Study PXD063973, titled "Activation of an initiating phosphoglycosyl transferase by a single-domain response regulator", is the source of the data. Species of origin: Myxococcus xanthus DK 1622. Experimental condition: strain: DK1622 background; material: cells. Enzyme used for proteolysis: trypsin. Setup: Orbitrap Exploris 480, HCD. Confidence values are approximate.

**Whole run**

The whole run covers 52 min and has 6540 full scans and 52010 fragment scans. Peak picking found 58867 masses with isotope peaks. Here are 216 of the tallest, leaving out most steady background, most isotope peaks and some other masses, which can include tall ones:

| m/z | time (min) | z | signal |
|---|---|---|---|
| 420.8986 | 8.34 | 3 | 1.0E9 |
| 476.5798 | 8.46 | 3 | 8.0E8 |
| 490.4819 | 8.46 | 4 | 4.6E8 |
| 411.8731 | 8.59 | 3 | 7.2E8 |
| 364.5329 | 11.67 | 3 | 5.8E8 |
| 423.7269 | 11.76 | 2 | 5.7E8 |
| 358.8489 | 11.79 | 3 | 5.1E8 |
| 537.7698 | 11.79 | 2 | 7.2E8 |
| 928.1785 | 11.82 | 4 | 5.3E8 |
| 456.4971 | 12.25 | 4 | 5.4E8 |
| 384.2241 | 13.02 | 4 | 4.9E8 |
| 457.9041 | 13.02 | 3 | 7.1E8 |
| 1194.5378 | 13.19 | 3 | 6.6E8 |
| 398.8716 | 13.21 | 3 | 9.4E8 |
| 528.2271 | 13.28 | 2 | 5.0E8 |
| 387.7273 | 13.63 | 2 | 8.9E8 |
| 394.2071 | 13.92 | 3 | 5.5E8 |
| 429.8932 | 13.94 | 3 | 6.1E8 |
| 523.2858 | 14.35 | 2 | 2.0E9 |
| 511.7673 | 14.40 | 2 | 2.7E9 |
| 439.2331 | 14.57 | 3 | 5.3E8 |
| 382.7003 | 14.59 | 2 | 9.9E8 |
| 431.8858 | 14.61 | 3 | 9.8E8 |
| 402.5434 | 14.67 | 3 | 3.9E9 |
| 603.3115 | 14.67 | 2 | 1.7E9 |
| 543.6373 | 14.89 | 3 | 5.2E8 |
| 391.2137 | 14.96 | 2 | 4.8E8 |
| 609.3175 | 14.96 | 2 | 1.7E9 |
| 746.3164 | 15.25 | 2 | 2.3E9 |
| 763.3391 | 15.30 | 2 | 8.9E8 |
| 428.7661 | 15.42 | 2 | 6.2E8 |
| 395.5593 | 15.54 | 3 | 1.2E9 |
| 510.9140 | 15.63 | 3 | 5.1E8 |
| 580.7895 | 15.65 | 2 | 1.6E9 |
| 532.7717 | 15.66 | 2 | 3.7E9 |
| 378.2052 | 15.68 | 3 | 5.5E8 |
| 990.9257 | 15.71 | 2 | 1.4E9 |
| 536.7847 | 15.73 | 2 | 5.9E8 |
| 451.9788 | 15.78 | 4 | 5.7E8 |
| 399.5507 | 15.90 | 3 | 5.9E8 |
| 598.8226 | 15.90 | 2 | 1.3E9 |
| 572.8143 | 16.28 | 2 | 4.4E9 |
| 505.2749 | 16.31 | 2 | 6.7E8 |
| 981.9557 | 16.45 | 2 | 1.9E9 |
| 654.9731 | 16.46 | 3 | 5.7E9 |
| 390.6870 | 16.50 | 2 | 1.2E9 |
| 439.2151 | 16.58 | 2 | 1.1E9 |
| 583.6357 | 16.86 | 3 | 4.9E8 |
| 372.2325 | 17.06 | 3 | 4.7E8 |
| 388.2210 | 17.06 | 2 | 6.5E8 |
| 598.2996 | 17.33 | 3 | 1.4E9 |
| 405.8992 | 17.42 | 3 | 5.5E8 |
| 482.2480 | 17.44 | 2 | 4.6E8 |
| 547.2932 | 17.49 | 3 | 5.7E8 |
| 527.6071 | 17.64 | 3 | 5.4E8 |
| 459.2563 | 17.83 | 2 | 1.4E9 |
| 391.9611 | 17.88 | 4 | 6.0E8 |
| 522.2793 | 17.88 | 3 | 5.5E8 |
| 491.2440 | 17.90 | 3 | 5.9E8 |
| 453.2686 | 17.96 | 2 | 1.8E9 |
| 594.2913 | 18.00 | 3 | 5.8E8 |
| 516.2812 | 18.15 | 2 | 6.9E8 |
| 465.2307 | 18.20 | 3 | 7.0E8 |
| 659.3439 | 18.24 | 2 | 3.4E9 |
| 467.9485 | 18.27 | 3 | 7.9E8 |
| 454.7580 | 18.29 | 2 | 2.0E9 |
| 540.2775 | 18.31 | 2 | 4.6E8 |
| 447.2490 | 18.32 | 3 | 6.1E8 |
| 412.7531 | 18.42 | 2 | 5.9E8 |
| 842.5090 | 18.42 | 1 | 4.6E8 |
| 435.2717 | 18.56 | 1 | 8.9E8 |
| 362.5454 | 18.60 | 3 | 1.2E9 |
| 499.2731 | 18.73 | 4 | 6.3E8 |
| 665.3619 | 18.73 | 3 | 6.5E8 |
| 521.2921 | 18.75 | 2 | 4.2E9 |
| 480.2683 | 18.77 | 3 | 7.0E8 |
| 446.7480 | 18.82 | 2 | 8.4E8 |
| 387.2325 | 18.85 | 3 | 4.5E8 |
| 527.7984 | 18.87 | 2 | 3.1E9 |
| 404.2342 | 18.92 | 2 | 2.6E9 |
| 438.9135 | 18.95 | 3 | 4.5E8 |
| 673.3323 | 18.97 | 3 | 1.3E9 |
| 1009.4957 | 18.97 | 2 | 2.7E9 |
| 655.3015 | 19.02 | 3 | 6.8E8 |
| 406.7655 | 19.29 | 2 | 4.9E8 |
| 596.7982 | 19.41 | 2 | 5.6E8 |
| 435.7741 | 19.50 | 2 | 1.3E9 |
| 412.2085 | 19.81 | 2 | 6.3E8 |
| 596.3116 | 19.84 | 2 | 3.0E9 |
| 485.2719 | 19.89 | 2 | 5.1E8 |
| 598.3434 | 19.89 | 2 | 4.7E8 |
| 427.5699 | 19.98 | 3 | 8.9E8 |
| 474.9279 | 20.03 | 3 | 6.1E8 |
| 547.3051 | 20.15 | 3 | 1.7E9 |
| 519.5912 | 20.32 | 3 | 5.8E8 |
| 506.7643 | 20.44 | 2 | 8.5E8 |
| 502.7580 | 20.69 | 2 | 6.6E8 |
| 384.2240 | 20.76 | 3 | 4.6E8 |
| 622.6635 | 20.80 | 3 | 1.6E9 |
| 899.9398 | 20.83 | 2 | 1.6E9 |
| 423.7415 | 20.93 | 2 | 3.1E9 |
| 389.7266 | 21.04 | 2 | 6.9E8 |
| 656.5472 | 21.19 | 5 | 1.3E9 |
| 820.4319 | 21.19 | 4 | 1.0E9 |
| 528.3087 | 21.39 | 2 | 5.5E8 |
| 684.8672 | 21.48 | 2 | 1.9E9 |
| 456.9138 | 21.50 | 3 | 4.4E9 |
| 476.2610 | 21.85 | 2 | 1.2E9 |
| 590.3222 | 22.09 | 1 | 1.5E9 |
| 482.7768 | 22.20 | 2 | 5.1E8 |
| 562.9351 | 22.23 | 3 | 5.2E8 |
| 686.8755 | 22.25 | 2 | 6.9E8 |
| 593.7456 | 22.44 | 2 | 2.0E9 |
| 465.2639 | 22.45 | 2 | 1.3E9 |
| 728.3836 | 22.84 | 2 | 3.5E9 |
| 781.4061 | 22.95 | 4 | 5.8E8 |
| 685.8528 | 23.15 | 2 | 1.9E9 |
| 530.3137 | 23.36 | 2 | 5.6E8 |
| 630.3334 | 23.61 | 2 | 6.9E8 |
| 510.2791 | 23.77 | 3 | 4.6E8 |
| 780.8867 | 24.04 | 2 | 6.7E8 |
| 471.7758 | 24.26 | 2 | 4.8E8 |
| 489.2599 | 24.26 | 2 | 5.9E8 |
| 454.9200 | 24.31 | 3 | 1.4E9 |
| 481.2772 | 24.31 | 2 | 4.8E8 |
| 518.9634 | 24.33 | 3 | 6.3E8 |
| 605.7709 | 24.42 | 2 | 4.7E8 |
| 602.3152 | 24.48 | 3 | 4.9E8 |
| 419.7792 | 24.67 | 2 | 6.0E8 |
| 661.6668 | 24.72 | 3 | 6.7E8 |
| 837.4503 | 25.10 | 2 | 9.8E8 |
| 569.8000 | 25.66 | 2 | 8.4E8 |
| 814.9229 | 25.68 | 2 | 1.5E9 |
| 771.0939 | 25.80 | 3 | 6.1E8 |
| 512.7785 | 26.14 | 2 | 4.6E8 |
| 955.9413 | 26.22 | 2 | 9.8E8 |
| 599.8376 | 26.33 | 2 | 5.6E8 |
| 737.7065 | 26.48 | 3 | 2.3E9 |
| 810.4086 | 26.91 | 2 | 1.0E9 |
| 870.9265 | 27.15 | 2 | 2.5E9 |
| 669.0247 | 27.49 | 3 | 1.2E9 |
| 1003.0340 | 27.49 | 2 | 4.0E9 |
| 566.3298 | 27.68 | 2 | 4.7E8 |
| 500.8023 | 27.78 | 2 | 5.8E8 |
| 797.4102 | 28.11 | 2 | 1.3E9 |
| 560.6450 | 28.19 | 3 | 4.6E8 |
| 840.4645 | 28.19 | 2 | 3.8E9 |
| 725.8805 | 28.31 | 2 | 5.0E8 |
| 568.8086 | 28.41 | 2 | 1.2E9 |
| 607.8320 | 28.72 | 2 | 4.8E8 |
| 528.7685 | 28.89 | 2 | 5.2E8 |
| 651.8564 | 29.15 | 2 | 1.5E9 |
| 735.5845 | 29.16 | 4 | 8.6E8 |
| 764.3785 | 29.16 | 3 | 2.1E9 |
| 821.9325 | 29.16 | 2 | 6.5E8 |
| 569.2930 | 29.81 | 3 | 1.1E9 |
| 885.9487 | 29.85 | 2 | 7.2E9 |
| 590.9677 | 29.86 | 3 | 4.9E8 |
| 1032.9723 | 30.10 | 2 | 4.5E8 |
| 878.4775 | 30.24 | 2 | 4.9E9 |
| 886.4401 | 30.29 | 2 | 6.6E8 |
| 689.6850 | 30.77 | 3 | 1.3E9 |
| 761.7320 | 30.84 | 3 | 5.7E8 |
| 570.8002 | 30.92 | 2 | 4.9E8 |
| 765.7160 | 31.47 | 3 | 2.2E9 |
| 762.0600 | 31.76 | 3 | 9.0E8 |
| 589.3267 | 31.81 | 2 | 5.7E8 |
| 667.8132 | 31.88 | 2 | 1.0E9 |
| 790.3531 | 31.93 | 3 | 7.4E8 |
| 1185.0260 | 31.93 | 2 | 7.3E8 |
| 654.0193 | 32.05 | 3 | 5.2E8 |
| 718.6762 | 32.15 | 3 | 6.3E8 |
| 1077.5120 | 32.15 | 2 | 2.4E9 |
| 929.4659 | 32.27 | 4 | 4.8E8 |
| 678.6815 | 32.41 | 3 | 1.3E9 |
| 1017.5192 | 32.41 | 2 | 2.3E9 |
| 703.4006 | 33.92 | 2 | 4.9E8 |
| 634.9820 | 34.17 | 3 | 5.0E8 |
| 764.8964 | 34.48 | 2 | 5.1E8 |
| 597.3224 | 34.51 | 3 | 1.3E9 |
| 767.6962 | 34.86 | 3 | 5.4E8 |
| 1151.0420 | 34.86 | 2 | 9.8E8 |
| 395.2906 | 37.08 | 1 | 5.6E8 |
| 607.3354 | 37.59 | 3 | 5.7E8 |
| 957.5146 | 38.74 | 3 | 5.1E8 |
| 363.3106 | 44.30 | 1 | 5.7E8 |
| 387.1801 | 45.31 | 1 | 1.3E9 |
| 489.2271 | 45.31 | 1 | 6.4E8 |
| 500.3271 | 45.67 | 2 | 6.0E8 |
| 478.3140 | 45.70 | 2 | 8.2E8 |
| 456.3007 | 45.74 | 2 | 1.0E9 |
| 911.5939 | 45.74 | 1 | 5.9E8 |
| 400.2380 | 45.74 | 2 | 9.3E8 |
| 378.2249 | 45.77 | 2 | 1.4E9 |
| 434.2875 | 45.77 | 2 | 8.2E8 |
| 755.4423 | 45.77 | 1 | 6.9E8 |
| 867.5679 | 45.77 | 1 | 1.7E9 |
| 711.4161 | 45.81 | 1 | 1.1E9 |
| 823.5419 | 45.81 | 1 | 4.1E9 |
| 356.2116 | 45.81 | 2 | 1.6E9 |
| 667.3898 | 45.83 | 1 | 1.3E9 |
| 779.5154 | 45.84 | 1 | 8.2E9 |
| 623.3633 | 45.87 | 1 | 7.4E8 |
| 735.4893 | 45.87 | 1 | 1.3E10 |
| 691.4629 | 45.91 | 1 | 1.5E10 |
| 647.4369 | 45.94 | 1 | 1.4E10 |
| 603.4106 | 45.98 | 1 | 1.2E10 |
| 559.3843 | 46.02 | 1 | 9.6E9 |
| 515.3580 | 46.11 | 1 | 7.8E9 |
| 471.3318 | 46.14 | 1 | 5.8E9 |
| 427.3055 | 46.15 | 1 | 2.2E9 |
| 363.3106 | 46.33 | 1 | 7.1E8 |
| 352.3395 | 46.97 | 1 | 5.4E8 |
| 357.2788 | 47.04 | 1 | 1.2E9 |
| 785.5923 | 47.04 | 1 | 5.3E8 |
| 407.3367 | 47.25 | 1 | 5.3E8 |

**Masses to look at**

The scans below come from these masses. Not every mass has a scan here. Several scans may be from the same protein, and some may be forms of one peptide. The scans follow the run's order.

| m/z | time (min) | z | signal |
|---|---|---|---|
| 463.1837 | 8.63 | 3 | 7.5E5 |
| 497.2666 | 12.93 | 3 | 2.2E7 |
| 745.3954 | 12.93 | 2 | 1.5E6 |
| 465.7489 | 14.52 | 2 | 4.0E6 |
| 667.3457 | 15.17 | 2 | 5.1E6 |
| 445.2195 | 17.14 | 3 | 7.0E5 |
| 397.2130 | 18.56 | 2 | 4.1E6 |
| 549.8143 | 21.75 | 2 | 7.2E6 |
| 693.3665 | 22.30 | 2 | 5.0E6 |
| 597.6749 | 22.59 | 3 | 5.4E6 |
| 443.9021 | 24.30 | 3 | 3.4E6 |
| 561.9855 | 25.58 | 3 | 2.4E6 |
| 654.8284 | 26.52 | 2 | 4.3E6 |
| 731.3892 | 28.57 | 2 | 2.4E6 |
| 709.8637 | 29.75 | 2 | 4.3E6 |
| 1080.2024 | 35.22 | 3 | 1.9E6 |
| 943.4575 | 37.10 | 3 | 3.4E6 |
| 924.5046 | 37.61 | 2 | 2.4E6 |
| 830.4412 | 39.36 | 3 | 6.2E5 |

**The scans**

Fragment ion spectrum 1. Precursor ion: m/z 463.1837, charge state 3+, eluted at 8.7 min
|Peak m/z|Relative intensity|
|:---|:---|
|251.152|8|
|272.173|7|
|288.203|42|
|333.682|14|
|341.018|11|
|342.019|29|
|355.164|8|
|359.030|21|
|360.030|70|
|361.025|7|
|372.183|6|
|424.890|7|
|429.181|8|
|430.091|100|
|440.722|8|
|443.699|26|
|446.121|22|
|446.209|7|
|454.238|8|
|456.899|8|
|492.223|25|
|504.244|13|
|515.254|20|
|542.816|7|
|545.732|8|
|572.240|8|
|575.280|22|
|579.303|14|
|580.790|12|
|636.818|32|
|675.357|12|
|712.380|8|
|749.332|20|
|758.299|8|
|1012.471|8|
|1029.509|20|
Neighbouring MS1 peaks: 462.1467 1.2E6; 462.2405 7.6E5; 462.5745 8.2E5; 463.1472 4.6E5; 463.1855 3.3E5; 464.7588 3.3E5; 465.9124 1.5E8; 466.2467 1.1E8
Ions assigned: 288.20 is y2 +IR | 749.33 is y6 | 443.70 is y7++ +H | 492.22 is y8++ +P | 572.24 is y9++ +C[+57.0215] | 515.25 is y4-NH3
Shortlist:
  DEC[+57.0215]PHC[+57.0215]GEDIR (high)

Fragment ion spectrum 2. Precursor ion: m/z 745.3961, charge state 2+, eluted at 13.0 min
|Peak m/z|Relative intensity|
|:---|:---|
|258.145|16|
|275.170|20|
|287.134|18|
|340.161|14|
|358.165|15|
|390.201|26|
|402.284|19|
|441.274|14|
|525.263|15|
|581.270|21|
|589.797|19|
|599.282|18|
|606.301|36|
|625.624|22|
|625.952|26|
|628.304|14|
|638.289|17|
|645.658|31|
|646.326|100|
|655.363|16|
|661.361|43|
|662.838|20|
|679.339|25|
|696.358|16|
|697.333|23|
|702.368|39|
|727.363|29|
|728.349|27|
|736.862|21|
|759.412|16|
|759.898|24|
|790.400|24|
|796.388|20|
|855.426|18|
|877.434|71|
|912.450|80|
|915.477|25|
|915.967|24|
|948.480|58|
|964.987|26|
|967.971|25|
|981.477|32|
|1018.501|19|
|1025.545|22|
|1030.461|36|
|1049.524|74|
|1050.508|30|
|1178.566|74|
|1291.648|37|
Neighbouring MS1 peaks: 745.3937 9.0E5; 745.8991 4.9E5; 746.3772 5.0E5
Ions assigned: 402.28 is y3 +VKR | 661.36 is y6 +GSD | 790.40 is y7 +E | 877.43 is y8 +S | 948.48 is y9 +A | 1049.52 is y10 +T | 525.26 is y10++ | 1178.57 is y11 +E | 589.80 is y11++ | 1291.65 is y12 +I | 646.33 is y12++ | 441.27 is b4 | 581.27 is y11-NH3++
Shortlist:
  VVIETASEGSDVKR (very high)

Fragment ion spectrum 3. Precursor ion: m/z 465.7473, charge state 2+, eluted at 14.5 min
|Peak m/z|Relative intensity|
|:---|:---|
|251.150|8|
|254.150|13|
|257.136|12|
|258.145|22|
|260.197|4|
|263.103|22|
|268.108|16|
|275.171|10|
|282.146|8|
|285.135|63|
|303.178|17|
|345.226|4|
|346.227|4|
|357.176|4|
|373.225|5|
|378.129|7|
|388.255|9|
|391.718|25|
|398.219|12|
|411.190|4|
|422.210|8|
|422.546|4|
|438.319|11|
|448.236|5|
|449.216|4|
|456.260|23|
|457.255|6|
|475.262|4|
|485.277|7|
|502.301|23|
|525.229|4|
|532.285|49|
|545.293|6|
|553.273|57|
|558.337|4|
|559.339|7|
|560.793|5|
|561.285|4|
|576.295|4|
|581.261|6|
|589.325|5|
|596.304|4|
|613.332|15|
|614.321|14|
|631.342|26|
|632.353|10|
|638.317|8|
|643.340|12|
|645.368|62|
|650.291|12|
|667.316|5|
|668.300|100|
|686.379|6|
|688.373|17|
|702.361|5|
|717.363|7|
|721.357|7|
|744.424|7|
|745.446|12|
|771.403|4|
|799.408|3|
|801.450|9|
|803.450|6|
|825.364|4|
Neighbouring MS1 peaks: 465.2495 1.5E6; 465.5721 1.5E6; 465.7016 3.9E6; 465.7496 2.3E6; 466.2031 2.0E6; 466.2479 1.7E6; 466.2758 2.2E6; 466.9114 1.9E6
Ions assigned: 275.17 is y2 +QK | 388.26 is y3 +L | 502.30 is y4 +N | 631.34 is y5 +E | 744.42 is y6 +L | 801.45 is y7 +G | 258.15 is y2-NH3 | 485.28 is y4-NH3 | 613.33 is y5-H2O | 614.32 is y5-NH3 | 282.15 is b3-H2O | 411.19 is b4-H2O | 525.23 is b5-H2O | 638.32 is b6-H2O
Shortlist:
  EGLENLQK (very high)

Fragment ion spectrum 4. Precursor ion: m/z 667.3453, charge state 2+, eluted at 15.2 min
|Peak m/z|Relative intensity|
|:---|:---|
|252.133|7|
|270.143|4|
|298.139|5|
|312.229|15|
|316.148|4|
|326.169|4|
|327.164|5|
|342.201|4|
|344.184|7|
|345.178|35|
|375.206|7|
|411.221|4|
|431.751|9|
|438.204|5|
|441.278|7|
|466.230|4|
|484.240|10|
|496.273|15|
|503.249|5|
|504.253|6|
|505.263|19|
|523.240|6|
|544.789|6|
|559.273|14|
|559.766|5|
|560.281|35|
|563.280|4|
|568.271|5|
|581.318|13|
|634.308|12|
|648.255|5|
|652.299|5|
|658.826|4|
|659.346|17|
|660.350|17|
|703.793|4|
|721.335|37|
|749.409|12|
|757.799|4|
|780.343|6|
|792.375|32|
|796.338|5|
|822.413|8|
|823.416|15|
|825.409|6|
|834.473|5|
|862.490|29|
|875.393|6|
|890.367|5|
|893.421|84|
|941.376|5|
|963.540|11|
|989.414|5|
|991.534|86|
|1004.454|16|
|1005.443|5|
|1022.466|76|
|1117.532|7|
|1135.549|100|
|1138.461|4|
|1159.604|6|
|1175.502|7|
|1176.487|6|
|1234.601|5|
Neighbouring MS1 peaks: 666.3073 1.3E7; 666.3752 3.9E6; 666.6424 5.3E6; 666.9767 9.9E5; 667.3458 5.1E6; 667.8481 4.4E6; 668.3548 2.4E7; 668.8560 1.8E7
Relative to scan 2, this peptide measures about 156.10 Da lighter. Recurring here: scan 2's b4. Moved by the same mass: scan 2's y6 to 505.26 (y5 here), y7 to 634.31 (y6 here), y8 to 721.34 (y7 here), y9 to 792.38 (y8 here), y10 to 893.42 (y9 here).
Ions assigned: 505.26 is y5 | 634.31 is y6 +E | 721.34 is y7 +S | 792.38 is y8 +A | 893.42 is y9 +T | 1022.47 is y10 +E | 1135.55 is y11 +I | 568.27 is y11++ | 312.23 is b3 +VVI | 441.28 is b4 +E | 344.18 is y3-NH3 | 438.20 is y9-H2O++ | 1004.45 is y10-H2O | 1005.44 is y10-NH3 | 1117.53 is y11-H2O | 559.27 is y11-H2O++ | 559.77 is y11-NH3++ | 658.83 is p-NH3++ | 342.20 is internal-VIE
Shortlist:
  VVIETASEGSDVK (very high)

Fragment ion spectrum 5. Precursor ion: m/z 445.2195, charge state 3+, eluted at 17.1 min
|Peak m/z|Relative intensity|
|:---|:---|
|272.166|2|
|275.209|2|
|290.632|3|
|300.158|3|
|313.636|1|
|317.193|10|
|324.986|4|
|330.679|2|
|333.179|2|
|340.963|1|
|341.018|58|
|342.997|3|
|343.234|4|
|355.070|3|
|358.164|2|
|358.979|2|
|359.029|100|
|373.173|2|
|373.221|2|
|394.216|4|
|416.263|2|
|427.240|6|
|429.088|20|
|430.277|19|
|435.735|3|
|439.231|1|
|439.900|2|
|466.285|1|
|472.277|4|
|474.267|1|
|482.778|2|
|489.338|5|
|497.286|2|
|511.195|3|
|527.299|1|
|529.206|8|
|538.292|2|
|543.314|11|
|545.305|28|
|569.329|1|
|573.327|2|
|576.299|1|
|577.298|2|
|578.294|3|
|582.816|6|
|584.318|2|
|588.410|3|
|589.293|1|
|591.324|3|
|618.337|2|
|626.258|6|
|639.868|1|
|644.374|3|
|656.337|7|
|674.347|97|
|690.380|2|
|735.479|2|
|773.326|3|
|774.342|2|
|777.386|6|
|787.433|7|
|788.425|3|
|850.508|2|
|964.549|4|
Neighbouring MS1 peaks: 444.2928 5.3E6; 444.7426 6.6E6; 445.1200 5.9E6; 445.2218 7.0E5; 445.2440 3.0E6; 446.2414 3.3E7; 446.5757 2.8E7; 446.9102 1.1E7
Ions assigned: 343.23 is y3 +VPK | 472.28 is y4 +E | 543.31 is y5 +A | 272.17 is y5++ | 690.38 is y6 +F | 787.43 is y7 +P | 394.22 is y7++ | 529.21 is b4-H2O | 626.26 is b5-H2O | 313.64 is b5-H2O++ | 773.33 is b6-H2O
Shortlist:
  EC[+57.0215]KEPFAEVPK (high)

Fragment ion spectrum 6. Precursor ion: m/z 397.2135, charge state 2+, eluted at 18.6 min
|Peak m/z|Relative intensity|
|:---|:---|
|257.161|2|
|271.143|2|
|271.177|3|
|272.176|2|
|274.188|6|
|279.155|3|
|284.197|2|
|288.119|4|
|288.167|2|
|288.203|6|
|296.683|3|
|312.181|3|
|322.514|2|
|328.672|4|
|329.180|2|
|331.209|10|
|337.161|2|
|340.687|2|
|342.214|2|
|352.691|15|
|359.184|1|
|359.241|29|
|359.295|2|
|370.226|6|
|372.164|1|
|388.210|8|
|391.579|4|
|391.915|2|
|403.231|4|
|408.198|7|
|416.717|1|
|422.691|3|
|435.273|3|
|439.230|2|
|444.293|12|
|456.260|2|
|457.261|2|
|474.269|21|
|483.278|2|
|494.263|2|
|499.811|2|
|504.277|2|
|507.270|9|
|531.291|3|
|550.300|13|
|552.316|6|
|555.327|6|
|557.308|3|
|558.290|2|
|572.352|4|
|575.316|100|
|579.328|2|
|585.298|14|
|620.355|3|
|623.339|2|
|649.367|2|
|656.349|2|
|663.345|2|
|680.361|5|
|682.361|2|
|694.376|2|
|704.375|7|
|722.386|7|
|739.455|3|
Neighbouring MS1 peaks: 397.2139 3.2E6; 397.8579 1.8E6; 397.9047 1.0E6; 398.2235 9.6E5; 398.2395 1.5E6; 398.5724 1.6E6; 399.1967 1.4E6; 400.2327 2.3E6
Ions assigned: 288.20 is y2 +LR | 359.24 is y3 +A | 474.27 is y4 +D | 575.32 is y5 +T | 722.39 is y6 +F | 271.18 is y2-NH3 | 342.21 is y3-NH3 | 456.26 is y4-H2O | 557.31 is y5-H2O | 558.29 is y5-NH3 | 279.16 is y5-H2O++ | 704.38 is y6-H2O | 352.69 is y6-H2O++ | 388.21 is p-H2O++ | 288.12 is internal-TDA
Shortlist:
  AFTDALR (very high)

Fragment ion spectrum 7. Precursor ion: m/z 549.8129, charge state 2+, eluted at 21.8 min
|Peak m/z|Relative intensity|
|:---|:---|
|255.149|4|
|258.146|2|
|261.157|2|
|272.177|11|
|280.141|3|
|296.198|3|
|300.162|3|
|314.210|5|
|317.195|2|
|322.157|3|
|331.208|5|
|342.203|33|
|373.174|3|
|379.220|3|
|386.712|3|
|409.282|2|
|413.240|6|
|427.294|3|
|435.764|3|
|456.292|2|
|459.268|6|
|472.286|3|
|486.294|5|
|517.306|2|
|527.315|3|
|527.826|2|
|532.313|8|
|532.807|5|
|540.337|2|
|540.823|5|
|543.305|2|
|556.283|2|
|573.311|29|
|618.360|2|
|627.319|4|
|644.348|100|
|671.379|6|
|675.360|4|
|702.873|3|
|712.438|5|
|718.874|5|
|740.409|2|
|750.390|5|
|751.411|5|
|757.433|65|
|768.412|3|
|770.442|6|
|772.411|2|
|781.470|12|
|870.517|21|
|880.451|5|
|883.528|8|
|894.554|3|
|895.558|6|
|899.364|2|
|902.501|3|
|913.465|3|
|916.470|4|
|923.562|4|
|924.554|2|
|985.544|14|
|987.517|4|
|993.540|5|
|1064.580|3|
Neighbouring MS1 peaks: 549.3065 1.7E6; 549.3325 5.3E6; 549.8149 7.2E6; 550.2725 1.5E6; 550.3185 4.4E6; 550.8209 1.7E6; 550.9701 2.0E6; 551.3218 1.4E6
Ions assigned: 331.21 is y3 +VGR | 459.27 is y4 +Q | 573.31 is y5 +N | 644.35 is y6 +A | 757.43 is y7 +I | 379.22 is y7++ | 870.52 is y8 +I | 435.76 is y8++ | 985.54 is y9 +D | 342.20 is b3 +LDI | 556.28 is y5-NH3 | 627.32 is y6-NH3 | 740.41 is y7-NH3 | 314.21 is a3 | 413.24 is internal-DIIA
Shortlist:
  LDIIANQVGR (high)
Looks chimeric with: TIIVNAPIEK (2+, m/z 549.33): 427.29 is b4 | 486.29 is y4 | 770.44 is y7 | 883.53 is y8

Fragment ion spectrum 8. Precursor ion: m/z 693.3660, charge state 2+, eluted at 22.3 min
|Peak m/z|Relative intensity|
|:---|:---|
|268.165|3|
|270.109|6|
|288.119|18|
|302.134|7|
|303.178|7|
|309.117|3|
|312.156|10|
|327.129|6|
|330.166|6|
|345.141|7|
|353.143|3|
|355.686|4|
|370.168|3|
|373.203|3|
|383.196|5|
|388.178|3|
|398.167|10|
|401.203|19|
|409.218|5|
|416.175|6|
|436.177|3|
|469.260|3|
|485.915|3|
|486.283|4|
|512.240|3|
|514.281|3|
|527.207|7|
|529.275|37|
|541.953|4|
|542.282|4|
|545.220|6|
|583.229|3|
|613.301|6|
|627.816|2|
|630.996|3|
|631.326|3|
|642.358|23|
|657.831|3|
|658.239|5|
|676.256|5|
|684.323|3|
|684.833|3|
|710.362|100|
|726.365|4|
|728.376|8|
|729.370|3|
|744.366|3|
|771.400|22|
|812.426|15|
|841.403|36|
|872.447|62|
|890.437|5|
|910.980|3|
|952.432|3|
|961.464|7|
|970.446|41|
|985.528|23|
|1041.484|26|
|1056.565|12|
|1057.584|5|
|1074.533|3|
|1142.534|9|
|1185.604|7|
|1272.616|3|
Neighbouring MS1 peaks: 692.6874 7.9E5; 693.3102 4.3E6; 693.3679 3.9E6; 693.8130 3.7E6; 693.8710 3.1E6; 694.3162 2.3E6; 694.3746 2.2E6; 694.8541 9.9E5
Ions assigned: 303.18 is y2 +QR | 529.28 is y4 +PE | 642.36 is y5 +L | 771.40 is y6 +E | 872.45 is y7 +T | 985.53 is y8 +L | 1056.57 is y9 +A | 1185.60 is y10 +E | 330.17 is b3 +LSE | 401.20 is b4 +A | 514.28 is b5 +L | 512.24 is y4-NH3 | 627.82 is y11-H2O++ | 312.16 is b3-H2O | 383.20 is b4-H2O | 726.37 is b7-H2O | 270.11 is internal-SEA-H2O | 288.12 is internal-SEA
Shortlist:
  LSEALTELPEQR (very high)

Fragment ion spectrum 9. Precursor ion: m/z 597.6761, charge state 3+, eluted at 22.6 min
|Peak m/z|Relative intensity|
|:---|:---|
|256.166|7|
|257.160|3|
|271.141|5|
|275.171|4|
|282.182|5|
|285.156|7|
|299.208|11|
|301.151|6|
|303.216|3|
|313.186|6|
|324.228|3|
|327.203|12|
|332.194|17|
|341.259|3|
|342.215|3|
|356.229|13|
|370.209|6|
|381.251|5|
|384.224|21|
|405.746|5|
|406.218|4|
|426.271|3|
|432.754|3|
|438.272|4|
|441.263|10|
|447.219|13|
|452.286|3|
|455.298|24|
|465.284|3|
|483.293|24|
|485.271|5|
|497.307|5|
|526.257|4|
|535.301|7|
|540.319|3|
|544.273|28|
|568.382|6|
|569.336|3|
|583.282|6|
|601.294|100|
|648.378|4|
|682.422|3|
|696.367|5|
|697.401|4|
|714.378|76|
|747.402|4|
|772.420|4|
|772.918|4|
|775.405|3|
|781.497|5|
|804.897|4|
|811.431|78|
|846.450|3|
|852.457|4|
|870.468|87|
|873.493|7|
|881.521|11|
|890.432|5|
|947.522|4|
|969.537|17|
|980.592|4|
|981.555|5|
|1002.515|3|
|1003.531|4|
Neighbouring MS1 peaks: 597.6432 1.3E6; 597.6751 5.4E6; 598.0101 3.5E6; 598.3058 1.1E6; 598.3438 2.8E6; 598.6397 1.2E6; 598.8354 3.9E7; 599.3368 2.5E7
Ions assigned: 601.29 is y5 | 301.15 is y5++ | 714.38 is y6 +L | 811.43 is y7 +P | 406.22 is y7++ | 569.34 is b5 | 682.42 is b6 +L | 405.75 is b7++ +Q | 881.52 is b8 +A | 441.26 is b8++ | 980.59 is b9 +V | 583.28 is y5-H2O | 696.37 is y6-H2O | 432.75 is b8-NH3++ | 257.16 is internal-KQ | 313.19 is internal-LQA | 370.21 is internal-QQL | 381.25 is internal-AVPL
Shortlist:
  ALKQQLQAVPLPEEAR (high)

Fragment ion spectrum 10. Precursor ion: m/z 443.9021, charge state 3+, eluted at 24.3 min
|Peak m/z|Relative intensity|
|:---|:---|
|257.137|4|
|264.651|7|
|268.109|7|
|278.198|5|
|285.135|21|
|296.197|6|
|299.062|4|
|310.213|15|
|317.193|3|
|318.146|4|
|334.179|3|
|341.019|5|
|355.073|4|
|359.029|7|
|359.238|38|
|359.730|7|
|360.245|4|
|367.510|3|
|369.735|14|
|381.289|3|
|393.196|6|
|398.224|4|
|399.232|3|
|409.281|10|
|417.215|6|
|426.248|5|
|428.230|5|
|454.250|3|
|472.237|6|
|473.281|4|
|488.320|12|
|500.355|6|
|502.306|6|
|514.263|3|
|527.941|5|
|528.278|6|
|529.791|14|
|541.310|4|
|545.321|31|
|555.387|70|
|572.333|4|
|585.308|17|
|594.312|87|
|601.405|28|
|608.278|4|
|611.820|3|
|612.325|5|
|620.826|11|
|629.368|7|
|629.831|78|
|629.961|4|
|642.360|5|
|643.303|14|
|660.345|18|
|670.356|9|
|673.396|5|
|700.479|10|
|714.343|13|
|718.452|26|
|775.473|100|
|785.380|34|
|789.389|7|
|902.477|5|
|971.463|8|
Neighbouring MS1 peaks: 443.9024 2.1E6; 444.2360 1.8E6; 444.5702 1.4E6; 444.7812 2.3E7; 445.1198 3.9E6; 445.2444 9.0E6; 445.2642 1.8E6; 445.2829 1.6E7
Ions assigned: 359.24 is y3 +LAR | 545.32 is y4 +W | 660.35 is y5 +D | 789.39 is y6 +E | 902.48 is y7 +L | 529.79 is y8++ +R | 594.31 is y9++ +E | 629.83 is y10++ +A | 428.23 is b4 | 541.31 is b5 +L | 670.36 is b6 +E | 785.38 is b7 +D | 393.20 is b7++ | 971.46 is b8 +W | 264.65 is y4-NH3++ | 585.31 is y9-H2O++ | 620.83 is y10-H2O++ | 642.36 is a6 | 514.26 is internal-RLED | 528.28 is internal-ERLE
Shortlist:
  AAERLEDWLAR (very high)

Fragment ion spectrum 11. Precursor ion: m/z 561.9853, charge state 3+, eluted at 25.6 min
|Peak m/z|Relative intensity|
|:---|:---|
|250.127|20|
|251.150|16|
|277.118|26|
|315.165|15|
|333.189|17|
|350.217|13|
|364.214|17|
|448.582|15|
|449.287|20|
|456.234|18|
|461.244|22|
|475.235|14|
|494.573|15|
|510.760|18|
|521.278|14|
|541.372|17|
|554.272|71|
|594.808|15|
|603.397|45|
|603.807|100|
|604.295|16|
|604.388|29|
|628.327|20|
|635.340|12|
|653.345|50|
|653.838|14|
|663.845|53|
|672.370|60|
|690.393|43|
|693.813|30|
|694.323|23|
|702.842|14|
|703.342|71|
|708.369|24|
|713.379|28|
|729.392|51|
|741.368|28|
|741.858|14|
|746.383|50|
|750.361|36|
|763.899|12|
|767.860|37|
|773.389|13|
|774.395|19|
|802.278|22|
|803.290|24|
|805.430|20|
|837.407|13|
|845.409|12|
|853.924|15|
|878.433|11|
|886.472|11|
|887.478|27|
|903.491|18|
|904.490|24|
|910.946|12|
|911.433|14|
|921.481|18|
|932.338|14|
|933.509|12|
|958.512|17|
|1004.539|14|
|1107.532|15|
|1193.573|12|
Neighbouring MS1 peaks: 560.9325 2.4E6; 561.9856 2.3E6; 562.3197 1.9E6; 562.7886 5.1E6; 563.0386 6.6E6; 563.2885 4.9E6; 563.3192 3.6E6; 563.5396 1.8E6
Ions assigned: 690.39 is y6 | 805.43 is y7 +D | 933.51 is y8 +K | 1004.54 is y9 +A | 672.37 is y12++ +PEL | 448.58 is y12+++ | 729.39 is y13++ +N | 663.85 is y12-NH3++
Shortlist:
  LLNPELAKDPSFIAR (high)

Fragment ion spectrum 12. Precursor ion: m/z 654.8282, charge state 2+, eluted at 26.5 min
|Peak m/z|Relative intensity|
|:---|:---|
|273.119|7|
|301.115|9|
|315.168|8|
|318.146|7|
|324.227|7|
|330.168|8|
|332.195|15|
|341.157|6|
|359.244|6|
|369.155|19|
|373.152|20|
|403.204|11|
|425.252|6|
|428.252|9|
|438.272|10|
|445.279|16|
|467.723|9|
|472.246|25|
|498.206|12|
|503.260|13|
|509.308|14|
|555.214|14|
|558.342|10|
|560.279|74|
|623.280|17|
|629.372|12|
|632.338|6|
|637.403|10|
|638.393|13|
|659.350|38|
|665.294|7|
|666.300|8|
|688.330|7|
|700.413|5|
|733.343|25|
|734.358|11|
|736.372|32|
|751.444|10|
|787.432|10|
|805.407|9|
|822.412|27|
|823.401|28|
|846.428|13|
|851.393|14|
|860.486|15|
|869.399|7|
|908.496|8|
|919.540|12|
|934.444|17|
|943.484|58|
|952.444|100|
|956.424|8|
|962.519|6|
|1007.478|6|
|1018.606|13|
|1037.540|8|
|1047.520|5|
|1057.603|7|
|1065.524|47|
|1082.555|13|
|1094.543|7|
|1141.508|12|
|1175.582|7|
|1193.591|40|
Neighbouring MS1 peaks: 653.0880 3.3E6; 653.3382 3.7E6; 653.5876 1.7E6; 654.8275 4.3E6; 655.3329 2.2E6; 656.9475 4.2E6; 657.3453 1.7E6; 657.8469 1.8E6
Ions assigned: 623.28 is b5 | 736.37 is b6 +L | 823.40 is b7 +S | 952.44 is b8 +E | 1065.52 is b9 +L | 1193.59 is b10 +Q | 805.41 is b7-H2O | 403.20 is b7-H2O++ | 934.44 is b8-H2O | 467.72 is b8-H2O++ | 1047.52 is b9-H2O | 1175.58 is b10-H2O | 1037.54 is a9 | 330.17 is internal-LSE
Shortlist:
  KAEMYLSELQP (very high)

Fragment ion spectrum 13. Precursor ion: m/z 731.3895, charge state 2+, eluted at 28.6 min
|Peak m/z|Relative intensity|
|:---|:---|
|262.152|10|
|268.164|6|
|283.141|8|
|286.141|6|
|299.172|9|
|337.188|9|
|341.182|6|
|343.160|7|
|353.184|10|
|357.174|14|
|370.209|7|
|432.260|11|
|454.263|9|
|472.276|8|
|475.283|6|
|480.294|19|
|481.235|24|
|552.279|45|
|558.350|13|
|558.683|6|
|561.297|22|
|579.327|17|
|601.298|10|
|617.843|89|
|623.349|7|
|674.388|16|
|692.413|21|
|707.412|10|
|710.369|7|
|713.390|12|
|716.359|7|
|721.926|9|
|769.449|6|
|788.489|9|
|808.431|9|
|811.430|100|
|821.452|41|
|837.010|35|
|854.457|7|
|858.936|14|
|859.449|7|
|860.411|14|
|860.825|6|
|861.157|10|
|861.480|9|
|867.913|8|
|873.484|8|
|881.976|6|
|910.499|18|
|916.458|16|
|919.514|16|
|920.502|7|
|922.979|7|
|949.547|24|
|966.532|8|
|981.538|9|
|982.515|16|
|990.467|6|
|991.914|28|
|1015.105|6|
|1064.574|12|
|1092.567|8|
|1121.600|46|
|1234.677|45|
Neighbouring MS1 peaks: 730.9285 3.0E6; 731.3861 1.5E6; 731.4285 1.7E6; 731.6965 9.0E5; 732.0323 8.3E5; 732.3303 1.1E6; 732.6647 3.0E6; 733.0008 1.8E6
Against scan 9, the neutral mass is about 329.24 Da lighter. Shared peaks include scan 9's y5 and y7. Shifted by that mass: scan 9's b6 to 353.18 (b3 here), b8 to 552.28 (b5 here).
Ions assigned: 601.30 is y5 | 811.43 is y7 +PL | 910.50 is y8 +V | 981.54 is y9 +A | 353.18 is b3 +[-17.0265]-QQL | 481.24 is b4 +Q | 552.28 is b5 +A | 861.48 is b8 +VPL | 1092.57 is y10-NH3 | 268.16 is internal-AVP | 299.17 is internal-QAV | 370.21 is internal-QLQ
Shortlist:
  [-17.0265]-QQLQAVPLPEEAR (high)
Looks chimeric with: LIIGDKEIFGISR (2+, m/z 730.93): 262.15 is y2 | 432.26 is y4 | 579.33 is y5 | 692.41 is y6 | 769.45 is b7 | 821.45 is y7 | 949.55 is y8 | 1064.57 is y9 | 1121.60 is y10 | 1234.68 is y11

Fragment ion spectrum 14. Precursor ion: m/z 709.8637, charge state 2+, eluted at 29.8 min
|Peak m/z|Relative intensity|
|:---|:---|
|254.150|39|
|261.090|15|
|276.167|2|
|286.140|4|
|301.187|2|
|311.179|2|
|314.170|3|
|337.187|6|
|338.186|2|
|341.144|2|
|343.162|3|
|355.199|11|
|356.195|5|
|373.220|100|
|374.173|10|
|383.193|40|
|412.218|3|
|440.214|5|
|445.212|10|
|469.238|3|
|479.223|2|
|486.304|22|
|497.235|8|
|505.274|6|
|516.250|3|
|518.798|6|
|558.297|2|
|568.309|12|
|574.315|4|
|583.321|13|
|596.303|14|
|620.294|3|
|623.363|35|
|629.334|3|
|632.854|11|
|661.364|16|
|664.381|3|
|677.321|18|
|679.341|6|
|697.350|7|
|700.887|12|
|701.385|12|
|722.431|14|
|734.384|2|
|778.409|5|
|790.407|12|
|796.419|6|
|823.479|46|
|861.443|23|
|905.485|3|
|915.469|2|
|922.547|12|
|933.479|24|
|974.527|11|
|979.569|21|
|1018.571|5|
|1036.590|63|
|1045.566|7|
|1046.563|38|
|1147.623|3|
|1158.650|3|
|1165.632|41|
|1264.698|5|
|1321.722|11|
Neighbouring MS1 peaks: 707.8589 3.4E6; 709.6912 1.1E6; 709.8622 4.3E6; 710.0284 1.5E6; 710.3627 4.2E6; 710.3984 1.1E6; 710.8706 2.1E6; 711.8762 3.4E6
Ions assigned: 505.27 is y5 | 677.32 is y7 +GD | 790.41 is y8 +L | 861.44 is y9 +A | 974.53 is y10 +I | 1045.57 is y11 +A | 1158.65 is y12 +L | 261.09 is b2 +ME | 374.17 is b3 +L | 445.21 is b4 +A | 558.30 is b5 +I | 629.33 is b6 +A
Shortlist:
  MELAIALGDATTGR (high)

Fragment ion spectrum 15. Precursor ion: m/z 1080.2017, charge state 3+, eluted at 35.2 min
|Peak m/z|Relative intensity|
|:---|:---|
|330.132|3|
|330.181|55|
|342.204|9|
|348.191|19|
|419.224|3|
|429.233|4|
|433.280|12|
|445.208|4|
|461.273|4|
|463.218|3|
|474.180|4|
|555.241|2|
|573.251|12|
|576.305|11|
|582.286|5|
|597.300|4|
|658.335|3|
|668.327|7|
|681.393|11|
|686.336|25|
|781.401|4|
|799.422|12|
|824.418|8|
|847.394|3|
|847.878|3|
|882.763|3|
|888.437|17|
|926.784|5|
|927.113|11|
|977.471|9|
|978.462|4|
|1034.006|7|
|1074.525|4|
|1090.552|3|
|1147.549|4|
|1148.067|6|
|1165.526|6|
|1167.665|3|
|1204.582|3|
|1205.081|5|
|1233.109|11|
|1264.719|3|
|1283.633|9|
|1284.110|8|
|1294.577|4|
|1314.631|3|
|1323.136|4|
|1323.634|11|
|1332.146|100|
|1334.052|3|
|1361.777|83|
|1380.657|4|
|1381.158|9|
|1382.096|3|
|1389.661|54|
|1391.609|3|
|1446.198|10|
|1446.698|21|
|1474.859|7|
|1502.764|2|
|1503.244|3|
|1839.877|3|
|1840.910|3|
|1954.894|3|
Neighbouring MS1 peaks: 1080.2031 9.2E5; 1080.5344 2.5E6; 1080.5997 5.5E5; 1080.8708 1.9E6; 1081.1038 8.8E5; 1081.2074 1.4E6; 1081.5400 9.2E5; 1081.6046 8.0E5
Ions assigned: 419.22 is y5 | 582.29 is y6 +Y | 824.42 is y8 +LE | 1165.53 is y11 +PED | 1294.58 is y12 +E | 847.39 is y15++ +QRD | 977.47 is y17++ +FI | 1034.01 is y18++ +I | 1090.55 is y19++ +I | 1147.55 is y20++ +N | 1204.58 is y21++ +N | 1233.11 is y22++ +G | 1283.63 is y23++ +T | 1332.15 is y24++ +P | 1389.66 is y25++ +D | 1446.20 is y26++ +I | 1502.76 is y27++ +L | 348.19 is b3 +FSL | 461.27 is b4 +I | 576.31 is b5 +D | 1391.61 is y13-H2O | 1323.14 is y24-H2O++ | 1323.63 is y24-NH3++ | 1380.66 is y25-H2O++ | 1381.16 is y25-NH3++ | 330.18 is b3-H2O | 433.28 is a4 | 1074.53 is p-NH3+++ | 342.20 is internal-LID | 429.23 is internal-SLID | 463.22 is internal-LEYG | 597.30 is internal-PTGNNI | 1205.08 is y21++ isotope | 1446.70 is y26++ isotope
Shortlist:
  FSLIDPTGNNIIFIQRDEPEDLEYGGSAK (very high)
Looks chimeric with: DATGEVIIPPGPQLGGLVVEAK (2+, m/z 1080.60): 474.18 is b5 | 573.25 is b6 | 686.34 is b7 | 799.42 is b8 | 1167.67 is y12 | 1264.72 is y13 | 1361.78 is y14 | 1474.86 is y15

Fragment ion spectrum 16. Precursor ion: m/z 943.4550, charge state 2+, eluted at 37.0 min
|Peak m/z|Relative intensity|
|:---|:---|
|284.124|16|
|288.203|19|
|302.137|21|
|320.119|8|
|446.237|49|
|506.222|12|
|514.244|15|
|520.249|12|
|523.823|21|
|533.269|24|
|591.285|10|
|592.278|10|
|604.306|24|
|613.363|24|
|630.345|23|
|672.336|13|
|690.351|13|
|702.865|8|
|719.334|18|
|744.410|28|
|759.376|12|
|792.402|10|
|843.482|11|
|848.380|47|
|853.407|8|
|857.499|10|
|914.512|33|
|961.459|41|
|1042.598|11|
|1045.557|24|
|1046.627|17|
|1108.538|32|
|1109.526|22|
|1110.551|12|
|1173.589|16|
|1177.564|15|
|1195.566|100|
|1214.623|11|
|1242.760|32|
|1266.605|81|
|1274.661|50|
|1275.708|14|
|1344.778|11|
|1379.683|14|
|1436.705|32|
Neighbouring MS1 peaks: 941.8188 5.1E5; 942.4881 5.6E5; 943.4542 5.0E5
Ions assigned: 446.24 is y4 | 533.27 is y5 +S | 604.31 is y6 +A | 719.33 is y7 +D | 848.38 is y8 +E | 961.46 is y9 +L | 1108.54 is y10 +F | 1195.57 is y11 +S | 1266.61 is y12 +A | 1379.68 is y13 +L | 1436.71 is y14 +G | 792.40 is y15++ +F | 302.14 is b3 +VSD | 506.22 is b5 +FG | 690.35 is b7 +LA | 1177.56 is y11-H2O | 284.12 is b3-H2O | 672.34 is b7-H2O | 759.38 is b8-H2O
Shortlist:
  VSDFGLASFLEDASPSSR picked at isotope +1 (very high)

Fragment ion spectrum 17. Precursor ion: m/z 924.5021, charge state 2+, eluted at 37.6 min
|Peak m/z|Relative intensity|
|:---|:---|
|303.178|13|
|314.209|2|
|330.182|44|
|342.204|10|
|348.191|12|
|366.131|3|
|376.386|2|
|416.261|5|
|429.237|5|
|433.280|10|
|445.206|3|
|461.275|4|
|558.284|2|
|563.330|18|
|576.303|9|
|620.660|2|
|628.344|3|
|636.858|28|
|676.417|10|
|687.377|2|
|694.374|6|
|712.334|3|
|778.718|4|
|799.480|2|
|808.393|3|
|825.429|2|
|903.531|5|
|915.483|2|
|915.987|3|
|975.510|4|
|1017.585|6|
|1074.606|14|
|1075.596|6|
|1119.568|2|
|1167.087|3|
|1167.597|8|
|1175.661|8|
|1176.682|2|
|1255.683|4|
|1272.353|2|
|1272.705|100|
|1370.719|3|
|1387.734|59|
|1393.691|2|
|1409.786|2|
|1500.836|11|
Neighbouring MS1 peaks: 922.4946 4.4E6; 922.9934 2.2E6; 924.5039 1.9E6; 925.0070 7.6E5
Against scan 15, this peptide measures about 1390.59 Da lighter. The peaks in common include that scan's b3, b4 and b5. Moved by the same mass, divided by the ion's charge: scan 15's y24++ to 636.86 (y11++ here), y25++ to 694.37 (y12++ here).
Ions assigned: 303.18 is y2 +QR | 416.26 is y3 +I | 563.33 is y4 +F | 676.42 is y5 +I | 903.53 is y7 +NI | 1017.59 is y8 +N | 1074.61 is y9 +G | 1175.66 is y10 +T | 1272.71 is y11 +P | 636.86 is y11++ | 1387.73 is y12 +D | 694.37 is y12++ | 1500.84 is y13 +I | 348.19 is b3 +FSL | 461.28 is b4 +I | 576.30 is b5 +D | 1255.68 is y11-NH3 | 628.34 is y11-NH3++ | 1370.72 is y12-NH3 | 330.18 is b3-H2O | 433.28 is a4 | 915.99 is p-NH3++ | 314.21 is internal-SLI | 342.20 is internal-LID | 429.24 is internal-SLID
Shortlist:
  FSLIDPTGNNIIFIQR (very high)

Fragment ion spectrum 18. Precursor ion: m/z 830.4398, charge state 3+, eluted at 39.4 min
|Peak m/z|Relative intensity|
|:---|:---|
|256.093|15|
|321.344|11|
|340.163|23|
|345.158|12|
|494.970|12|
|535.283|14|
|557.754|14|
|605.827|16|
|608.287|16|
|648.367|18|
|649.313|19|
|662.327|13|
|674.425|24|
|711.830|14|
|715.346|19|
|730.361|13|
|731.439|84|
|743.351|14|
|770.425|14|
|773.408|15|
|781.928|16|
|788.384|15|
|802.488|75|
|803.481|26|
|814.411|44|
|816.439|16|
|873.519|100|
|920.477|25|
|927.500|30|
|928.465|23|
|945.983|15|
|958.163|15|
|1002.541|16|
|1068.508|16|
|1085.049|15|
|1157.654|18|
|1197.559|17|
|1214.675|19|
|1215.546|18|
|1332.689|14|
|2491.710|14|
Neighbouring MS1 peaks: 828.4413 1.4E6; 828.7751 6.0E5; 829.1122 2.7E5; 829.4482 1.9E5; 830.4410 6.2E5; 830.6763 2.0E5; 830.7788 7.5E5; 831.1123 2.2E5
Ions assigned: 674.43 is y6 | 731.44 is y7 +G | 802.49 is y8 +A | 873.52 is y9 +A | 1157.65 is y13 | 1214.68 is y14 +G | 781.93 is y18++ | 715.35 is b6 | 814.41 is b7 +V | 927.50 is b8 +I | 1332.69 is b13 | 773.41 is y18-NH3++ | 340.16 is internal-PNQ
Shortlist:
  FDPNQLVIFGGSGGGGLAAGTTLLAR (high)

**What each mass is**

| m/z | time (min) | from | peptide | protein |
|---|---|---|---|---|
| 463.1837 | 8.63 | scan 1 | DEC[+57.0215]PHC[+57.0215]GEDIR | Uncharacterized protein (Q1D843) |
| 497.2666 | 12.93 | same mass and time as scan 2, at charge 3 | VVIETASEGSDVKR | FHA domain/tetratricopeptide repeat protein (Q1D9D4) |
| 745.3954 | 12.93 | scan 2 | VVIETASEGSDVKR | FHA domain/tetratricopeptide repeat protein (Q1D9D4) |
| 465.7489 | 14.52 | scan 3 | EGLENLQK | FHA domain/tetratricopeptide repeat protein (Q1D9D4) |
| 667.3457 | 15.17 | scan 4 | VVIETASEGSDVK | FHA domain/tetratricopeptide repeat protein (Q1D9D4) |
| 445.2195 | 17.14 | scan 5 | EC[+57.0215]KEPFAEVPK | Uncharacterized protein (Q1D843) |
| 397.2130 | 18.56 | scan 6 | AFTDALR | Glyoxalase (Q1DA78) |
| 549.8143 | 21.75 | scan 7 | LDIIANQVGR | Uncharacterized protein (Q1D843) |
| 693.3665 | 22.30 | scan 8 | LSEALTELPEQR | pilO |
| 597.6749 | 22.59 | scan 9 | ALKQQLQAVPLPEEAR | Glyoxalase (Q1DA78) |
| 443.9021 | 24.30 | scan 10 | AAERLEDWLAR | Glyoxalase (Q1DA78) |
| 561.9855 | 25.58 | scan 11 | LLNPELAKDPSFIAR | Serine/threonine protein kinase (Q1DD50) |
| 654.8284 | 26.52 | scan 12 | KAEMYLSELQP | FHA domain/tetratricopeptide repeat protein (Q1D9D4) |
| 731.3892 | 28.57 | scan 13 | [-17.0265]-QQLQAVPLPEEAR | Glyoxalase (Q1DA78) |
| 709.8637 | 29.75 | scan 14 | MELAIALGDATTGR | Glyoxalase (Q1DA78) |
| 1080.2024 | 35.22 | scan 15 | FSLIDPTGNNIIFIQRDEPEDLEYGGSAK | Glyoxalase (Q1DA78) |
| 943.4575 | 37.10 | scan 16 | VSDFGLASFLEDASPSSR picked at isotope +1 | Serine/threonine protein kinase (Q1DD50) |
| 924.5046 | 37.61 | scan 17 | FSLIDPTGNNIIFIQR | Glyoxalase (Q1DA78) |
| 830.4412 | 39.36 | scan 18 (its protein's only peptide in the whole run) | FDPNQLVIFGGSGGGGLAAGTTLLAR | Alpha/beta hydrolase domain protein (Q1DAA0) (rests on one peptide) |

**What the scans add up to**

- Scans 1, 5 and 7: 3 peptides of Uncharacterized protein (MXAN_2971, Q1D843). These scans cover residues 11-20, 22-32 and 47-57 of its 95 residues.
- Scans 2, 3, 4 and 12: 4 peptides of FHA domain/tetratricopeptide repeat protein (MXAN_2520, Q1D9D4). These scans cover residues 647-654 and 680-704 of its 704 residues.
- Scans 6, 9, 10, 13, 14, 15 and 17: 7 peptides of Glyoxalase (MXAN_2224, Q1DA78). These scans cover residues 104-110, 134-162, 214-243 and 252-262 of its 280 residues.
- Scans 11 and 16: 2 peptides of Serine/threonine protein kinase (MXAN_1163, Q1DD50). These scans cover residues 51-65 and 161-178 of its 612 residues.